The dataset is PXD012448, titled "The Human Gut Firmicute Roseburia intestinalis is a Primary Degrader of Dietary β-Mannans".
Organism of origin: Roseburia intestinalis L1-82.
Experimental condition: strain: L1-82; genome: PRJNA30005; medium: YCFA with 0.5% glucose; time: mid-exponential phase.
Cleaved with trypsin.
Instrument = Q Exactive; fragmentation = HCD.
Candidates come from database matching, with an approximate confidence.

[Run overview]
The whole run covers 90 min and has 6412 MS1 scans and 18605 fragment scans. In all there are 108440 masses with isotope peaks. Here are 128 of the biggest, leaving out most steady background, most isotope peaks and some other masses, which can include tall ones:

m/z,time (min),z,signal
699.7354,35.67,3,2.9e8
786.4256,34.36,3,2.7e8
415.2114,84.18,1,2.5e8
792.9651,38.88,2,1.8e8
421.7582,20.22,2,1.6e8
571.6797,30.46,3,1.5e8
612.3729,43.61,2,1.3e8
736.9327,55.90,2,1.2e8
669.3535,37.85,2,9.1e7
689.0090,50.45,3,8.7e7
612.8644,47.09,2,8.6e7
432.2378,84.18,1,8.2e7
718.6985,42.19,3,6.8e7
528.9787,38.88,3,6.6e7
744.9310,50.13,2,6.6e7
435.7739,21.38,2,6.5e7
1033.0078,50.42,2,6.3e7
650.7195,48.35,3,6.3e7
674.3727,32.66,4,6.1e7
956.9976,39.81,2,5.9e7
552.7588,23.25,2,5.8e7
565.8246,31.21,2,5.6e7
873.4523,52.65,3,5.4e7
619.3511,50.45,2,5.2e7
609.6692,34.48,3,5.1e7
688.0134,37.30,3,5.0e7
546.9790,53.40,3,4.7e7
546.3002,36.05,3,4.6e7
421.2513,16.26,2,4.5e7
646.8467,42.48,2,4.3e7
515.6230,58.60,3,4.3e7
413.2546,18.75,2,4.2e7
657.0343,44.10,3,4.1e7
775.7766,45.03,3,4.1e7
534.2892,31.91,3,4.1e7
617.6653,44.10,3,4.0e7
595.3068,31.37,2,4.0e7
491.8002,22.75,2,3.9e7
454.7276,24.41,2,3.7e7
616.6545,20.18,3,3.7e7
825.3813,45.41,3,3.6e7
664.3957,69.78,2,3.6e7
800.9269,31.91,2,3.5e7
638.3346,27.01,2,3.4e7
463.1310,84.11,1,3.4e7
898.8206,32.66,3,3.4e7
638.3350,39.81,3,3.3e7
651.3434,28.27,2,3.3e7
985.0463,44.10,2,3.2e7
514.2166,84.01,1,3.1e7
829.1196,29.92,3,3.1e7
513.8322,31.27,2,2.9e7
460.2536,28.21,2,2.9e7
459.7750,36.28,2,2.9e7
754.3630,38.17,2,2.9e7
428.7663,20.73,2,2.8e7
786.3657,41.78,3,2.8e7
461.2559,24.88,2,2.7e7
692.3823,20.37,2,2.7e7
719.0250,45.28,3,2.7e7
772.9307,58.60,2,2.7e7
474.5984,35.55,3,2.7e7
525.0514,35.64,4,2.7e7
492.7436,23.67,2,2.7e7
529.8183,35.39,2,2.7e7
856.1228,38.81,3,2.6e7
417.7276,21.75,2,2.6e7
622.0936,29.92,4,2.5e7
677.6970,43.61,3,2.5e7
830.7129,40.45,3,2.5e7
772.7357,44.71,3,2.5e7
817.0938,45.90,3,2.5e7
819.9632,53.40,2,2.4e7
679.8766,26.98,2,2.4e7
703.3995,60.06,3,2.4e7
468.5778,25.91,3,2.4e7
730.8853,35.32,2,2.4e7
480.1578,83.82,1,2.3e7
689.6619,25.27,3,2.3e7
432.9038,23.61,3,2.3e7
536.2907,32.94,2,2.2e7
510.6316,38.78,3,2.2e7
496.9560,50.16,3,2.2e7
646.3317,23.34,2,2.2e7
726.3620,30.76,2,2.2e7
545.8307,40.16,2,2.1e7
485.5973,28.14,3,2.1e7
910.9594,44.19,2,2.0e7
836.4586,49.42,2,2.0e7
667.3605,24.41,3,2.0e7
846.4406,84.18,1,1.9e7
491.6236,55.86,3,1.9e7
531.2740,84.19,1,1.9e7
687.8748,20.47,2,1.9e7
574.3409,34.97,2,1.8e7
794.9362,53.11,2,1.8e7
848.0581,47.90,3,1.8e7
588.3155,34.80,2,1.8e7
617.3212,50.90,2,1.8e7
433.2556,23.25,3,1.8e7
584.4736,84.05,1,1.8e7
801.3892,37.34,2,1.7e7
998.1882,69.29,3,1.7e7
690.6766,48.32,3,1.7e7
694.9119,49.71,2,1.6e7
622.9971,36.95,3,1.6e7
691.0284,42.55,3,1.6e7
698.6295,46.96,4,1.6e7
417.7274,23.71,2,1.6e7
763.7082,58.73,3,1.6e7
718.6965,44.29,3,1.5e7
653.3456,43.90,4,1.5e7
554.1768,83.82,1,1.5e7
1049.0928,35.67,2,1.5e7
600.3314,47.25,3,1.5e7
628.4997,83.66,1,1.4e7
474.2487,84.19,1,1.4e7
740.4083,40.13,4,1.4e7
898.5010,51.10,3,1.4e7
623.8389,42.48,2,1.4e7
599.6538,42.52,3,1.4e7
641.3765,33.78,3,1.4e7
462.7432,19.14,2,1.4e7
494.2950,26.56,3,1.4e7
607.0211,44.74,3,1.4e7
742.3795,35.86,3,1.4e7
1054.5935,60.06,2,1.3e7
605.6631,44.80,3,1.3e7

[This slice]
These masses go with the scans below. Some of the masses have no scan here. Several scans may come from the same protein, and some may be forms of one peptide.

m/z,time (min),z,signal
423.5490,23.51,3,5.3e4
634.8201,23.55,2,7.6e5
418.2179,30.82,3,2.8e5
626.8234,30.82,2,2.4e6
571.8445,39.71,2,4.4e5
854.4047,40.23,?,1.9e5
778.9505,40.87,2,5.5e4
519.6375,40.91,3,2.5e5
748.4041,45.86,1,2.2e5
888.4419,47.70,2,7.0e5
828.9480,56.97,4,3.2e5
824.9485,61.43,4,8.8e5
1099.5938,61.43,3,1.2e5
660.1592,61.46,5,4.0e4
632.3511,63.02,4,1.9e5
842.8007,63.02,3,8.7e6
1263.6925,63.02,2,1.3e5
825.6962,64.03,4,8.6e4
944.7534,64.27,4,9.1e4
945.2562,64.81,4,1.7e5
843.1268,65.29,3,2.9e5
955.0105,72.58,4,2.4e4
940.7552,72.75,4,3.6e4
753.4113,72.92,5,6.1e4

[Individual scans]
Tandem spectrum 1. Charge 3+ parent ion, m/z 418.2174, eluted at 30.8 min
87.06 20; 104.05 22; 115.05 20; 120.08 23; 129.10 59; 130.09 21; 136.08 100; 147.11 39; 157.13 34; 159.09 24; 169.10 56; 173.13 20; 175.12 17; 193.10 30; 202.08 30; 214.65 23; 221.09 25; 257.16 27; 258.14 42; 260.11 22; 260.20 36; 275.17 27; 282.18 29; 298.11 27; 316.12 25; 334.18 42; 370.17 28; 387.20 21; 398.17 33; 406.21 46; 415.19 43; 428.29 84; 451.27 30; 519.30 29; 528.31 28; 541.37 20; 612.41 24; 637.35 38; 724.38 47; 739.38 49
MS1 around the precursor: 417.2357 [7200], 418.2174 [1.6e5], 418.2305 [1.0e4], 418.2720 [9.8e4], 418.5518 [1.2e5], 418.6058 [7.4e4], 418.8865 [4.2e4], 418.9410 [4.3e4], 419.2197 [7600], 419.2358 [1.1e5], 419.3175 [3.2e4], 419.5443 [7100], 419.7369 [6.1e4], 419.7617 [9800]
Peptide: GGSNVVGYLMQK - confident, 99%
From: Phosphoglycerate kinase (pgk, C7GDN2)
Ion assignments:
147.11: y1
275.17: y2
406.21: y3
519.30: y4
739.38: y6
115.05: b2
202.08: b3
316.12: b4
415.19: b5
129.10: y1-H2O
130.09: y1-NH3
257.16: y2-H2O
258.14: y2-NH3
298.11: b4-H2O
398.17: b5-NH3
87.06: a2
387.20: a5
193.10: int(GY-CO)
221.09: int(GY)
260.11: int(MQ)
334.18: int(GYL)
104.05: Imm-M
136.08: Imm-Y

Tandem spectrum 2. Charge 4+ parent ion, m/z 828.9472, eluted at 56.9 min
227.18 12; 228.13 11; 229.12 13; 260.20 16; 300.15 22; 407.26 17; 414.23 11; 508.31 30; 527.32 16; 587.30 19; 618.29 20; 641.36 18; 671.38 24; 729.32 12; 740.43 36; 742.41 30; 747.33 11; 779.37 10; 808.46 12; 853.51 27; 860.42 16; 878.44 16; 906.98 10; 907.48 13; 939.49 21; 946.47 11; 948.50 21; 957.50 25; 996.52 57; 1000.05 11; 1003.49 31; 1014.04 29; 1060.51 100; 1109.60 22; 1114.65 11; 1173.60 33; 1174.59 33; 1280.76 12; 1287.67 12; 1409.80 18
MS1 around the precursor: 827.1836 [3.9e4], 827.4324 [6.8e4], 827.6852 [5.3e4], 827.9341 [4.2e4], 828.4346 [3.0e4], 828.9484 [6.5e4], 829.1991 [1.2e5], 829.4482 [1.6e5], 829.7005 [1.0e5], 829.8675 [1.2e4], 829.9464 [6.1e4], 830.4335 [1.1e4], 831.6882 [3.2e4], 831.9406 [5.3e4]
Peptide: VADKLNVISNLLEKC[Carbamidomethyl]DTLIIGGGM[Oxidation]AYTFLK - confident, 99%
From: Phosphoglycerate kinase (pgk, C7GDN2)
Ion assignments:
260.20: y2
407.26: y3
508.31: y4
671.38: y5
742.41: y6
946.47: y8
1003.49: y9
1060.51: y10
1173.60: y11
587.30: y11(2+)
414.23: b4
527.32: b5
641.36: b6
740.43: b7
853.51: b8
1280.76: b12
1409.80: b13
906.98: b16(2+)
957.50: b17(2+)
1014.04: b18(2+)
939.49: y9-CH4SO
996.52: y10-CH4SO
1109.60: y11-CH4SO
948.50: b17-H2O(2+)
227.18: int(LL)
228.13: int(LN)
907.48: b16(2+) M+1
1174.59: y11 M+1

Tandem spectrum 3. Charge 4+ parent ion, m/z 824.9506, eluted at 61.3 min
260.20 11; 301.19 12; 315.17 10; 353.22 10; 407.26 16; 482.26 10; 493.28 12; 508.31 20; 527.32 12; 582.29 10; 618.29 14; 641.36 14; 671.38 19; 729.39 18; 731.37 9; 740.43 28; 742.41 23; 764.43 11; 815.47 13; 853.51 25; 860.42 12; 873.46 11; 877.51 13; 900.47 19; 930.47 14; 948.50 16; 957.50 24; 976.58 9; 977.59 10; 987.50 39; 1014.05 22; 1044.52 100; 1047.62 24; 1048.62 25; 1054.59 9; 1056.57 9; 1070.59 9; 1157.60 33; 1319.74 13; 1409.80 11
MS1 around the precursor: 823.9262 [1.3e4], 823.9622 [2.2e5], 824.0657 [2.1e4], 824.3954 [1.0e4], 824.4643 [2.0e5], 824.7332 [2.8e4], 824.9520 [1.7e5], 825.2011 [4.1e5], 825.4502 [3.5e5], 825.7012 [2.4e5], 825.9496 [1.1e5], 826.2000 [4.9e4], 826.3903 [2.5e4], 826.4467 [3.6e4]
Compared with scan 2, this peptide measures about 15.99 Da lighter. Shared peaks include that scan's b13, b17(2+), b18(2+), y2, y3, y4, y5 and y6. Shifted by that mass: that scan's y8 to 930.47, y9 to 987.50, y10 to 1044.52, y11 to 1157.60.
Peptide: VADKLNVISNLLEKC[Carbamidomethyl]DTLIIGGGMAYTFLK - confident, 99%
From: Phosphoglycerate kinase (pgk, C7GDN2)
Ion assignments:
260.20: y2
407.26: y3
508.31: y4
671.38: y5
742.41: y6
873.46: y7
930.47: y8
987.50: y9
1044.52: y10
1157.60: y11
527.32: b5
641.36: b6
740.43: b7
853.51: b8
1054.59: b10
1409.80: b13
957.50: b17(2+)
1014.05: b18(2+)
1070.59: b19(2+)
948.50: b17-H2O(2+)
315.17: int(ADK)

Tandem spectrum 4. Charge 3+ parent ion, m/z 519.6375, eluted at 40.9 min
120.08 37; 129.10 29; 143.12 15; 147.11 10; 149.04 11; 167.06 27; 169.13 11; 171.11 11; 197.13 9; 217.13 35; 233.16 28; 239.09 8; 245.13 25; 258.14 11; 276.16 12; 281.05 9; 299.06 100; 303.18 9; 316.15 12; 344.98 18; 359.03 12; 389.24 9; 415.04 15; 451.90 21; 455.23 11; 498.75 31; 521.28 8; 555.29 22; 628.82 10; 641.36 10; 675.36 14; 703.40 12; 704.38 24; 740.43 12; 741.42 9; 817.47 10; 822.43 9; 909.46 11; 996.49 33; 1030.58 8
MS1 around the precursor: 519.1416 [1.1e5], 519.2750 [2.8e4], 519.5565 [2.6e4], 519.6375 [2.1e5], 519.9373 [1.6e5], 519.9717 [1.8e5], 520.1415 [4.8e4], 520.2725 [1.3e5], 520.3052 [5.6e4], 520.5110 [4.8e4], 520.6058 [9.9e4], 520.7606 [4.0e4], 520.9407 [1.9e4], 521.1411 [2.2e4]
Peptide: VADKLNVISN[Deamidated]LLEK - fairly confident, 95%
From: Phosphoglycerate kinase (pgk, C7GDN2)
Ion assignments:
147.11: y1
276.16: y2
389.24: y3
704.38: y6
817.47: y7
1030.58: y9
171.11: b2
641.36: b6
740.43: b7
129.10: y1-H2O
143.12: a2
258.14: a3

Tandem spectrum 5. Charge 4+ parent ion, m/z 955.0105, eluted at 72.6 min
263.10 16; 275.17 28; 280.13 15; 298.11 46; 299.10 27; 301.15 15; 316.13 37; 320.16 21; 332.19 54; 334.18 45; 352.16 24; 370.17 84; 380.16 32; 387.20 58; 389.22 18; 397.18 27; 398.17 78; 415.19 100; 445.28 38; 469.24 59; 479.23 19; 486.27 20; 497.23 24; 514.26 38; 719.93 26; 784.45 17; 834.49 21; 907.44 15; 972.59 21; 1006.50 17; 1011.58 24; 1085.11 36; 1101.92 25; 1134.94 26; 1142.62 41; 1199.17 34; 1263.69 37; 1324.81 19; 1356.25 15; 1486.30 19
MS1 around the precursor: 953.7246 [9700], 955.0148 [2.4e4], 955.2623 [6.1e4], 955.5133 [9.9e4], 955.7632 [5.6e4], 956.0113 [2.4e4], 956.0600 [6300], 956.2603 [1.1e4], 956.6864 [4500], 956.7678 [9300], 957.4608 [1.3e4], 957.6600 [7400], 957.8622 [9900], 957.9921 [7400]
Peptide: GGSNVVGYLMQK[Carbamidomethyl]EIDFLGNAVENPVRPFVAILGGAK - doubtful, 35%
From: Phosphoglycerate kinase (pgk, C7GDN2), if the peptide is right
Ion assignments:
275.17: y3
332.19: y4
445.28: y5
972.59: y10
1324.81: y13
719.93: y14(2+)
784.45: y15(2+)
1011.58: y20(2+)
1085.11: y21(2+)
1142.62: y22(2+)
1199.17: y23(2+)
1263.69: y24(2+)
1356.25: y25(2+)
1101.92: y30(3+)
1134.94: y31(3+)
316.13: b4
415.19: b5
514.26: b6
298.11: b4-H2O
299.10: b4-NH3
397.18: b5-H2O
398.17: b5-NH3
497.23: b6-NH3
387.20: a5
486.27: a6
263.10: int(DF)
301.15: int(SNV)
320.16: int(VGY)
334.18: int(GYL)

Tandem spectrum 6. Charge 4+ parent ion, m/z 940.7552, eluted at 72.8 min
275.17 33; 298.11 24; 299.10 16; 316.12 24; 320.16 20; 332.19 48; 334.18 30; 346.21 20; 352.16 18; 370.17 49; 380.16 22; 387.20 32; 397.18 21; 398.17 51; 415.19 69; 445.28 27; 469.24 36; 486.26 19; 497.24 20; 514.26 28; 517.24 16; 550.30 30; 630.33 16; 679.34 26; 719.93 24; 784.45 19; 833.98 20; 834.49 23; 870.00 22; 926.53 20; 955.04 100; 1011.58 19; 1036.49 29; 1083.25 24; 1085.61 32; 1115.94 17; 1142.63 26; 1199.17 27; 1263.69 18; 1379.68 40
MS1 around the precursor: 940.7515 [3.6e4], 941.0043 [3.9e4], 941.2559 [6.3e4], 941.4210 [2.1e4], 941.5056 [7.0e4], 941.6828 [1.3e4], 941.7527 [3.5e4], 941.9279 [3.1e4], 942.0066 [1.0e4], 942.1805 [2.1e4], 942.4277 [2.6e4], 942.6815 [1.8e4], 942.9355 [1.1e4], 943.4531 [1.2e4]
Peptide: GGSNVVGYLMQKEIDFLGNAVENPVRPFVAILGGAK - fairly confident, 90%
From: Phosphoglycerate kinase (pgk, C7GDN2)
Ion assignments:
275.17: y3
332.19: y4
445.28: y5
719.93: y14(2+)
784.45: y15(2+)
833.98: y16(2+)
926.53: y18(2+)
955.04: y19(2+)
1011.58: y20(2+)
1142.63: y22(2+)
1199.17: y23(2+)
1263.69: y24(2+)
1115.94: y31(3+)
316.12: b4
415.19: b5
514.26: b6
298.11: b4-H2O
299.10: b4-NH3
397.18: b5-H2O
398.17: b5-NH3
497.24: b6-NH3
387.20: a5
486.26: a6
320.16: int(VGY)
334.18: int(GYL)
517.24: int(MQKE)
834.49: y16(2+) M+1

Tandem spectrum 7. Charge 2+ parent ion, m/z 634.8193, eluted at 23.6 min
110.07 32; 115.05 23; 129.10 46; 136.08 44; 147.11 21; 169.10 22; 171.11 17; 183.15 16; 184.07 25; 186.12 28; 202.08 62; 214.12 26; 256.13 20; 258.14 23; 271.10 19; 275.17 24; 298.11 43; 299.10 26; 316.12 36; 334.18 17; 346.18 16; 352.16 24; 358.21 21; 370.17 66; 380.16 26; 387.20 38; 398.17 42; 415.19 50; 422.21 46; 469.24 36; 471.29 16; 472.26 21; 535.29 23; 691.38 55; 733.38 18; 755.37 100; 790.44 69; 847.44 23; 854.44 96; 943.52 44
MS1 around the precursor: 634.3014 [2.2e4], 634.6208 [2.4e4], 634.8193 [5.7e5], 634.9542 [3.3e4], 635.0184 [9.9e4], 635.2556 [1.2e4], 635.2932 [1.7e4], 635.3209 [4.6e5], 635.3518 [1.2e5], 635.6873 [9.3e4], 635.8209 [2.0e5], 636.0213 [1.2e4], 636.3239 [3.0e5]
Against scan 1, the neutral mass is about 15.99 Da heavier. The peaks in common include scan 1's b2, b3, b4, b5, y1 and y2. Shifted by that mass: scan 1's y3 to 422.21, y4 to 535.29, y6 to 755.37.
Peptide: GGSNVVGYLM[Oxidation]QK - confident, 99%
From: Phosphoglycerate kinase (pgk, C7GDN2)
Ion assignments:
147.11: y1
275.17: y2
422.21: y3
535.29: y4
755.37: y6
854.44: y7
115.05: b2
202.08: b3
316.12: b4
415.19: b5
129.10: y1-H2O
258.14: y2-NH3
358.21: y3-CH4SO
471.29: y4-CH4SO
691.38: y6-CH4SO
790.44: y7-CH4SO
184.07: b3-H2O
298.11: b4-H2O
299.10: b4-NH3
398.17: b5-NH3
387.20: a5
186.12: int(NV-CO)
214.12: int(NV)
334.18: int(GYL)
136.08: Imm-Y

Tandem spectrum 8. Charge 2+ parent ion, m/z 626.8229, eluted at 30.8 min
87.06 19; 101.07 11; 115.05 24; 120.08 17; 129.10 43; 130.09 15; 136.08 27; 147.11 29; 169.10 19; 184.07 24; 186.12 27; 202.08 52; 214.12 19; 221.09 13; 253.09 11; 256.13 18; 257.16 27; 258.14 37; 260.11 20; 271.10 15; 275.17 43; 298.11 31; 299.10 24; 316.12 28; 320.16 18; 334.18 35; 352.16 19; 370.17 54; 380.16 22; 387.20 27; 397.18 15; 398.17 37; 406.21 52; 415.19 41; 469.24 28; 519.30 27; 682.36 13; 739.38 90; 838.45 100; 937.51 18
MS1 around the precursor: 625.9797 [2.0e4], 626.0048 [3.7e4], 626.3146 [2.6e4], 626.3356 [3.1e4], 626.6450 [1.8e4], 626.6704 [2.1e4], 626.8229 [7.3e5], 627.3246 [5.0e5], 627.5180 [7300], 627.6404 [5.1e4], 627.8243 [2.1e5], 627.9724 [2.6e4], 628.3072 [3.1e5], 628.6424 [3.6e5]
The same neutral mass as scan 1, in a different charge state and at about the same time. Shared peaks include scan 1's b3, b4, b5, y1, y2, y3, y4 and y6.
Peptide: GGSNVVGYLMQK - confident, 99%
From: Phosphoglycerate kinase (pgk, C7GDN2)
Ion assignments:
147.11: y1
275.17: y2
406.21: y3
519.30: y4
682.36: y5
739.38: y6
838.45: y7
937.51: y8
115.05: b2
202.08: b3
316.12: b4
415.19: b5
129.10: y1-H2O
130.09: y1-NH3
257.16: y2-H2O
258.14: y2-NH3
184.07: b3-H2O
298.11: b4-H2O
299.10: b4-NH3
397.18: b5-H2O
398.17: b5-NH3
87.06: a2
387.20: a5
186.12: int(NV-CO)
214.12: int(NV)
221.09: int(GY)
260.11: int(MQ)
320.16: int(VGY)
334.18: int(GYL)
101.07: Imm-Q
136.08: Imm-Y

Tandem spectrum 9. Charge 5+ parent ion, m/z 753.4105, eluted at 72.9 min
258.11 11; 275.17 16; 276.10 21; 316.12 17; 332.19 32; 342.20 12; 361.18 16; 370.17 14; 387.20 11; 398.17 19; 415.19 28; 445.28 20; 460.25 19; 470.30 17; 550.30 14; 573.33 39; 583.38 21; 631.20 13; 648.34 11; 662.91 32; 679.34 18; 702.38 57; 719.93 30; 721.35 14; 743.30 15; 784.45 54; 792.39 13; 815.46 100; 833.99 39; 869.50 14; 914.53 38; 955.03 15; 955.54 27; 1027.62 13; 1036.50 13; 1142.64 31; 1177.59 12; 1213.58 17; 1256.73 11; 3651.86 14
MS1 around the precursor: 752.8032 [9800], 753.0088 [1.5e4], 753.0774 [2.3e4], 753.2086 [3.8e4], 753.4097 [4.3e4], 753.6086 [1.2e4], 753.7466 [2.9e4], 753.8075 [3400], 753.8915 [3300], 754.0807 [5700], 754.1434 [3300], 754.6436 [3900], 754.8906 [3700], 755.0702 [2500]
Peptide: GGSNVVGYLMQKEIDFLGNAVENPVRPFVAILGGAK isolated at M+3 - fairly confident, 85%
From: Phosphoglycerate kinase (pgk, C7GDN2)
Ion assignments:
275.17: y3
332.19: y4
445.28: y5
662.91: y13(2+)
719.93: y14(2+)
784.45: y15(2+)
833.99: y16(2+)
869.50: y17(2+)
955.03: y19(2+)
316.12: b4
415.19: b5
398.17: b5-NH3
387.20: a5
955.54: y19(2+) M+1

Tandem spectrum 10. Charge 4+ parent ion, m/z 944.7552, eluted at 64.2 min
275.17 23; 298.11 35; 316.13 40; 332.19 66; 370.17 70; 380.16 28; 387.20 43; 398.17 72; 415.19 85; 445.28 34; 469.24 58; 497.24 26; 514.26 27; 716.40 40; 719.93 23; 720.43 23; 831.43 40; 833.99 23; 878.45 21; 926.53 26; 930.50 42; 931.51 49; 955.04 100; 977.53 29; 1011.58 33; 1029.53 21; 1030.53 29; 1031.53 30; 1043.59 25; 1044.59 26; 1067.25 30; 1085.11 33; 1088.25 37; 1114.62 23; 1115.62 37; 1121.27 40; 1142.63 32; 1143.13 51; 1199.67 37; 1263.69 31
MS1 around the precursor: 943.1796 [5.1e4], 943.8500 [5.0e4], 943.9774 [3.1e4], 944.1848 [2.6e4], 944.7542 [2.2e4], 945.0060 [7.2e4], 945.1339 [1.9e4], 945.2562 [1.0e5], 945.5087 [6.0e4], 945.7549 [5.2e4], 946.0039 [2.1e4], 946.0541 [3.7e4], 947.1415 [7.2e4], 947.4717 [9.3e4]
Against scan 6, the neutral mass is about 16.00 Da heavier. The peaks in common include that scan's y5, y14(2+), y16(2+), y18(2+), y19(2+), y20(2+), y22(2+) and y24(2+). Moved by the same mass, divided by the ion's charge: that scan's y31(3+) to 1121.27.
Peptide: GGSNVVGYLM[Oxidation]QKEIDFLGNAVENPVRPFVAILGGAK - fairly confident, 90%
From: Phosphoglycerate kinase (pgk, C7GDN2)
Ion assignments:
275.17: y3
332.19: y4
445.28: y5
719.93: y14(2+)
833.99: y16(2+)
926.53: y18(2+)
955.04: y19(2+)
1011.58: y20(2+)
1085.11: y21(2+)
1142.63: y22(2+)
1263.69: y24(2+)
1088.25: y30(3+)
1121.27: y31(3+)
316.13: b4
415.19: b5
514.26: b6
298.11: b4-H2O
398.17: b5-NH3
497.24: b6-NH3
387.20: a5
720.43: y14(2+) M+1
1143.13: y22(2+) M+1

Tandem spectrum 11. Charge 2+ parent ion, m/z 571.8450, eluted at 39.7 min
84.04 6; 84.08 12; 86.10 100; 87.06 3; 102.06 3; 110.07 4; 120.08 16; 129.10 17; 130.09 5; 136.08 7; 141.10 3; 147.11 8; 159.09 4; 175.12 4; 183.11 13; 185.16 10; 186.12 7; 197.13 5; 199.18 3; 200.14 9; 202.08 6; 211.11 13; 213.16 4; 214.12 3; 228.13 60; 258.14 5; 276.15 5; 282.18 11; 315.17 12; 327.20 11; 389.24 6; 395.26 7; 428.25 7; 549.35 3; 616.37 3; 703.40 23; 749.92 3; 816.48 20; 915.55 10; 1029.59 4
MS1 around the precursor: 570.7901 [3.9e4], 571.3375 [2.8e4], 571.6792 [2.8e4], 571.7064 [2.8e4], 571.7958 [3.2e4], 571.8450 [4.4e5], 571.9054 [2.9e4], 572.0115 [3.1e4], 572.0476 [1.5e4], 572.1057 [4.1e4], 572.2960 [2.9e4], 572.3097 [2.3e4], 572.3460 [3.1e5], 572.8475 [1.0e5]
Compared with scan 4, the neutral mass is about 414.22 Da lighter. Recurring here: that scan's y1, y2 and y3. Shifted by that mass: scan 4's y9 to 616.37 (y5 here).
Peptide: LNVISNLLEK - confident, 99%
From: Phosphoglycerate kinase (pgk, C7GDN2)
Ion assignments:
147.11: y1
276.15: y2
389.24: y3
616.37: y5
703.40: y6
816.48: y7
915.55: y8
1029.59: y9
228.13: b2
327.20: b3
129.10: y1-H2O
130.09: y1-NH3
258.14: y2-H2O
211.11: b2-NH3
200.14: a2
185.16: int(VI-CO)
186.12: int(NV-CO)
202.08: int(SN)
213.16: int(VI)
214.12: int(NV)
315.17: int(ISN)
428.25: int(ISNL)
84.04: Imm-E-H2O
84.08: Imm-K-NH3
86.10: Imm-L/I
87.06: Imm-N
102.06: Imm-E

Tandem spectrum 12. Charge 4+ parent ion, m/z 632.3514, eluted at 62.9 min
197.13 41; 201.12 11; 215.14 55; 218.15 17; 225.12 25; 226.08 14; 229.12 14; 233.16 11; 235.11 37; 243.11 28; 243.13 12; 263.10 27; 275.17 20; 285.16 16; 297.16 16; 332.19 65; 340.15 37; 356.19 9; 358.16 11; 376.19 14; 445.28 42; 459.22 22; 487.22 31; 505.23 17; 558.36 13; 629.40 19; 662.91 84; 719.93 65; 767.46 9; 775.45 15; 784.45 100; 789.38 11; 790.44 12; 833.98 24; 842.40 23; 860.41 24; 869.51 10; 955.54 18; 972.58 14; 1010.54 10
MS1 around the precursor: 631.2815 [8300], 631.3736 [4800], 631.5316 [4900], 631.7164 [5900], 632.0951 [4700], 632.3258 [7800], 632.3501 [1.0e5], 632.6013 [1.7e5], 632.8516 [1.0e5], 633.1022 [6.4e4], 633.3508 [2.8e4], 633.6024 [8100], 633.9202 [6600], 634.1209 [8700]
Compared with scan 6, the neutral mass is about 1233.62 Da lighter. Recurring here: scan 6's y3, y4, y5, y14(2+), y15(2+) and y16(2+).
Peptide: EIDFLGNAVENPVRPFVAILGGAK - confident, 99%
From: Phosphoglycerate kinase (pgk, C7GDN2)
Ion assignments:
218.15: y2
275.17: y3
332.19: y4
445.28: y5
558.36: y6
629.40: y7
972.58: y10
662.91: y13(2+)
719.93: y14(2+)
784.45: y15(2+)
833.98: y16(2+)
869.51: y17(2+)
243.13: b2
358.16: b3
505.23: b4
789.38: b7
860.41: b8
201.12: y2-NH3
775.45: y15-H2O(2+)
225.12: b2-H2O
340.15: b3-H2O
487.22: b4-H2O
842.40: b8-H2O
215.14: a2
197.13: int(PV)
229.12: int(ID)
235.11: int(DF-CO)
243.11: int(GNA)
263.10: int(DF)
285.16: int(LGN)
356.19: int(LGNA)
376.19: int(IDF)

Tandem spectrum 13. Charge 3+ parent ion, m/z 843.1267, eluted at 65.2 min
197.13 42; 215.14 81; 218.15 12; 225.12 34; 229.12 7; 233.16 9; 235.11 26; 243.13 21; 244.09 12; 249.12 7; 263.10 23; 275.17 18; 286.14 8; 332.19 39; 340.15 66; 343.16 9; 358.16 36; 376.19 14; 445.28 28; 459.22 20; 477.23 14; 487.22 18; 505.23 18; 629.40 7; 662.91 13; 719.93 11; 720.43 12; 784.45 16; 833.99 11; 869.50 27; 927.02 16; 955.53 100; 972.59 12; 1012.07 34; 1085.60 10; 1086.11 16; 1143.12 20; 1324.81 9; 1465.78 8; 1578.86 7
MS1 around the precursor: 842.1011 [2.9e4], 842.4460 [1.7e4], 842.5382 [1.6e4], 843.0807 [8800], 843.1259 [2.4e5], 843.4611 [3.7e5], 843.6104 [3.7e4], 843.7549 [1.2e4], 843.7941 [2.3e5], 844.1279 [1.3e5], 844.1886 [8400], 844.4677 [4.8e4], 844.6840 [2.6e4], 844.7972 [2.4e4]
Relative to scan 12, the neutral mass is about 0.98 Da heavier. Recurring here: that scan's y5, y7, y10, y13(2+), y14(2+), y15(2+), y16(2+) and y17(2+).
Peptide: EIDFLGN[Deamidated]AVENPVRPFVAILGGAK - confident, 99%
From: Phosphoglycerate kinase (pgk, C7GDN2)
Ion assignments:
218.15: y2
275.17: y3
332.19: y4
445.28: y5
629.40: y7
972.59: y10
1324.81: y13
662.91: y13(2+)
719.93: y14(2+)
784.45: y15(2+)
833.99: y16(2+)
869.50: y17(2+)
927.02: y18(2+)
955.53: y19(2+)
1012.07: y20(2+)
1085.60: y21(2+)
1143.12: y22(2+)
243.13: b2
358.16: b3
505.23: b4
225.12: b2-H2O
340.15: b3-H2O
487.22: b4-H2O
215.14: a2
477.23: a4
197.13: int(PV)
229.12: int(ID)
235.11: int(DF-CO)
244.09: int(EN)
263.10: int(DF)
286.14: int(LGN[Deamidated])
343.16: int(VEN)
376.19: int(IDF)
720.43: y14(2+) M+1
1086.11: y21(2+) M+1

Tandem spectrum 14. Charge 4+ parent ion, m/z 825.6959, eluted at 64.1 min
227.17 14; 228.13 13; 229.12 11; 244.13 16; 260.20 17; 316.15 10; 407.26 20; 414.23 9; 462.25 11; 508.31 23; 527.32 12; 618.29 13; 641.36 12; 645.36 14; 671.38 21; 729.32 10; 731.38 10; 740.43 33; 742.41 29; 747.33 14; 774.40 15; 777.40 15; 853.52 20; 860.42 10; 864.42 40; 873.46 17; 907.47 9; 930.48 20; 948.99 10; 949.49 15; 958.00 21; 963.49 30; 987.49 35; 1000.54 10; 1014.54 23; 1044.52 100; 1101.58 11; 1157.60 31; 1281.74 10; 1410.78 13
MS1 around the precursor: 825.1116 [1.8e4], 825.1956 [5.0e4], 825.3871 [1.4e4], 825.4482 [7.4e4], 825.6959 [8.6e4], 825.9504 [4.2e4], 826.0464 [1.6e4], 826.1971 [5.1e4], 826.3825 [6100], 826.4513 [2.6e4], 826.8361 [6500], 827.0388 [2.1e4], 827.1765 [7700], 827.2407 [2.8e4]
Peptide: VADKLNVISN[Deamidated]LLEKC[Carbamidomethyl]DTLIIGGGMAYTFLK isolated at M+2 - fairly confident, 90%
From: Phosphoglycerate kinase (pgk, C7GDN2)
Ion assignments:
260.20: y2
407.26: y3
508.31: y4
671.38: y5
742.41: y6
873.46: y7
930.48: y8
987.49: y9
1044.52: y10
1157.60: y11
414.23: b4
527.32: b5
641.36: b6
740.43: b7
853.52: b8
1281.74: b12
1410.78: b13
907.47: b16(2+)
958.00: b17(2+)
1014.54: b18(2+)
948.99: b17-H2O(2+)
227.17: int(LL)
228.13: int(LN)
229.12: int(N[Deamidated]L)
244.13: int(DK)
316.15: int(ISN[Deamidated])
949.49: b17-H2O(2+) M+1

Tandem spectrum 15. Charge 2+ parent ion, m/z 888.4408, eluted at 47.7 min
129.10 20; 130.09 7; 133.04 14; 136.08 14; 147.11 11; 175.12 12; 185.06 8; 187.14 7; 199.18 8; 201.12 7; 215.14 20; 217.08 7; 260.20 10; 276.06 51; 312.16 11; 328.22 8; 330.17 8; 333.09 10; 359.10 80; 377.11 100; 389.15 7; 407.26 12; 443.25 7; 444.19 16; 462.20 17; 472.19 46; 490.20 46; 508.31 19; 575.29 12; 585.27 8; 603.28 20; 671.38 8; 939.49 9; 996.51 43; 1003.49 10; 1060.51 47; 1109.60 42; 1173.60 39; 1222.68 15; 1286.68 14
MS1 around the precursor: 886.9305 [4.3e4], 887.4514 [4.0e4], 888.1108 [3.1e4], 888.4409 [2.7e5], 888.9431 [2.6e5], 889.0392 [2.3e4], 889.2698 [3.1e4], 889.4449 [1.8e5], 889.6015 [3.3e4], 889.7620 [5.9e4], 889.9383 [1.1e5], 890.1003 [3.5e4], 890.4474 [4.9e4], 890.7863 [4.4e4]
Against scan 2, this peptide measures about 1536.89 Da lighter. Shared peaks include that scan's y2, y3, y4, y5, y9, y10 and y11.
Peptide: C[Carbamidomethyl]DTLIIGGGM[Oxidation]AYTFLK - confident, 99%
From: Phosphoglycerate kinase (pgk, C7GDN2)
Ion assignments:
147.11: y1
260.20: y2
407.26: y3
508.31: y4
671.38: y5
1003.49: y9
1060.51: y10
1173.60: y11
1286.68: y12
276.06: b2
377.11: b3
490.20: b4
603.28: b5
129.10: y1-H2O
130.09: y1-NH3
939.49: y9-CH4SO
996.51: y10-CH4SO
1109.60: y11-CH4SO
1222.68: y12-CH4SO
359.10: b3-H2O
472.19: b4-H2O
585.27: b5-H2O
133.04: a1
462.20: a4
575.29: a5
187.14: int(TL-CO)
215.14: int(TL)
217.08: int(DT)
312.16: int(DTL-H2O)
328.22: int(TLI)
330.17: int(DTL)
443.25: int(DTLI)
136.08: Imm-Y

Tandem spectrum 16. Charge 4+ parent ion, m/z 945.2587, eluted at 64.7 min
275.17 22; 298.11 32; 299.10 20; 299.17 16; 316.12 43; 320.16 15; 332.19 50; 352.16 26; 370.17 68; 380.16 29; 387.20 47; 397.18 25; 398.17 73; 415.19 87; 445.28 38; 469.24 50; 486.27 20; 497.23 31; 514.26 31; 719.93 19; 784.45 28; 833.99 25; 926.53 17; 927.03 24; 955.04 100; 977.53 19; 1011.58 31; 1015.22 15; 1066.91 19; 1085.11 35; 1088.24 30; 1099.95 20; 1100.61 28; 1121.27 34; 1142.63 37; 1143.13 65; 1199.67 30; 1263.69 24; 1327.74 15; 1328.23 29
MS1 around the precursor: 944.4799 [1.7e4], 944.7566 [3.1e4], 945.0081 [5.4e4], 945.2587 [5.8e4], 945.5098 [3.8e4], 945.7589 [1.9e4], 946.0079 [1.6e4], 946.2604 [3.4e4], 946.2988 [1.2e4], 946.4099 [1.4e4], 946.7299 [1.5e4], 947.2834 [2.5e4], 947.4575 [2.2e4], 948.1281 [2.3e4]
Peptide: GGSNVVGYLM[Oxidation]QKEIDFLGNAVENPVRPFVAILGGAK isolated at M+2 - fairly confident, 90%
From: Phosphoglycerate kinase (pgk, C7GDN2)
Ion assignments:
275.17: y3
332.19: y4
445.28: y5
719.93: y14(2+)
784.45: y15(2+)
833.99: y16(2+)
926.53: y18(2+)
955.04: y19(2+)
1011.58: y20(2+)
1085.11: y21(2+)
1142.63: y22(2+)
1263.69: y24(2+)
1327.74: y25(2+)
1088.24: y30(3+)
1121.27: y31(3+)
316.12: b4
415.19: b5
514.26: b6
298.11: b4-H2O
299.10: b4-NH3
397.18: b5-H2O
398.17: b5-NH3
497.23: b6-NH3
387.20: a5
486.27: a6
299.17: int(LGGA)
320.16: int(VGY)
927.03: y18(2+) M+1
1143.13: y22(2+) M+1
1328.23: y25(2+) M+1

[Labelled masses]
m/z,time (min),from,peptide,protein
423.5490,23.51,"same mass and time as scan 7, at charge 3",GGSNVVGYLM[Oxidation]QK,pgk
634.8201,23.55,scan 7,GGSNVVGYLM[Oxidation]QK,pgk
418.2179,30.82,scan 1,GGSNVVGYLMQK,pgk
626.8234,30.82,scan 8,GGSNVVGYLMQK,pgk
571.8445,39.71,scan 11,LNVISNLLEK,pgk
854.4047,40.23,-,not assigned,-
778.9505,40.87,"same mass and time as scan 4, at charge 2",VADKLNVISN[Deamidated]LLEK,pgk
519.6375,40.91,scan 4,VADKLNVISN[Deamidated]LLEK,pgk
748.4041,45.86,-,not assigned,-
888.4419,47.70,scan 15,C[Carbamidomethyl]DTLIIGGGM[Oxidation]AYTFLK,pgk
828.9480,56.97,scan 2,VADKLNVISNLLEKC[Carbamidomethyl]DTLIIGGGM[Oxidation]AYTFLK,pgk
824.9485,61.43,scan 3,VADKLNVISNLLEKC[Carbamidomethyl]DTLIIGGGMAYTFLK,pgk
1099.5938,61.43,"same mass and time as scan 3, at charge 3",VADKLNVISNLLEKC[Carbamidomethyl]DTLIIGGGMAYTFLK,pgk
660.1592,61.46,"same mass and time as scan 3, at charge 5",VADKLNVISNLLEKC[Carbamidomethyl]DTLIIGGGMAYTFLK,pgk
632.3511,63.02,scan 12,EIDFLGNAVENPVRPFVAILGGAK,pgk
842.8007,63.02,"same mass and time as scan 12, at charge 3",EIDFLGNAVENPVRPFVAILGGAK,pgk
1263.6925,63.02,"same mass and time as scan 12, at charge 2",EIDFLGNAVENPVRPFVAILGGAK,pgk
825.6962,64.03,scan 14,VADKLNVISN[Deamidated]LLEKC[Carbamidomethyl]DTLIIGGGMAYTFLK isolated at M+2,pgk
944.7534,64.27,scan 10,GGSNVVGYLM[Oxidation]QKEIDFLGNAVENPVRPFVAILGGAK,pgk
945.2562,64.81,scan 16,GGSNVVGYLM[Oxidation]QKEIDFLGNAVENPVRPFVAILGGAK isolated at M+2,pgk
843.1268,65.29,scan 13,EIDFLGN[Deamidated]AVENPVRPFVAILGGAK,pgk
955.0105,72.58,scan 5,GGSNVVGYLMQK[Carbamidomethyl]EIDFLGNAVENPVRPFVAILGGAK (only a guess),"pgk, if the peptide is right"
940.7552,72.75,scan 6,GGSNVVGYLMQKEIDFLGNAVENPVRPFVAILGGAK,pgk
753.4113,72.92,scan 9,GGSNVVGYLMQKEIDFLGNAVENPVRPFVAILGGAK isolated at M+3,pgk

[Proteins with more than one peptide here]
- Scans 1, 2, 3, 4, 6, 7, 8, 9, 10, 11, 12, 13, 14, 15 and 16: 7 peptides of Phosphoglycerate kinase (pgk, C7GDN2). These scans cover residues 172-237 of its 407 residues. Scan 5 may belong here too.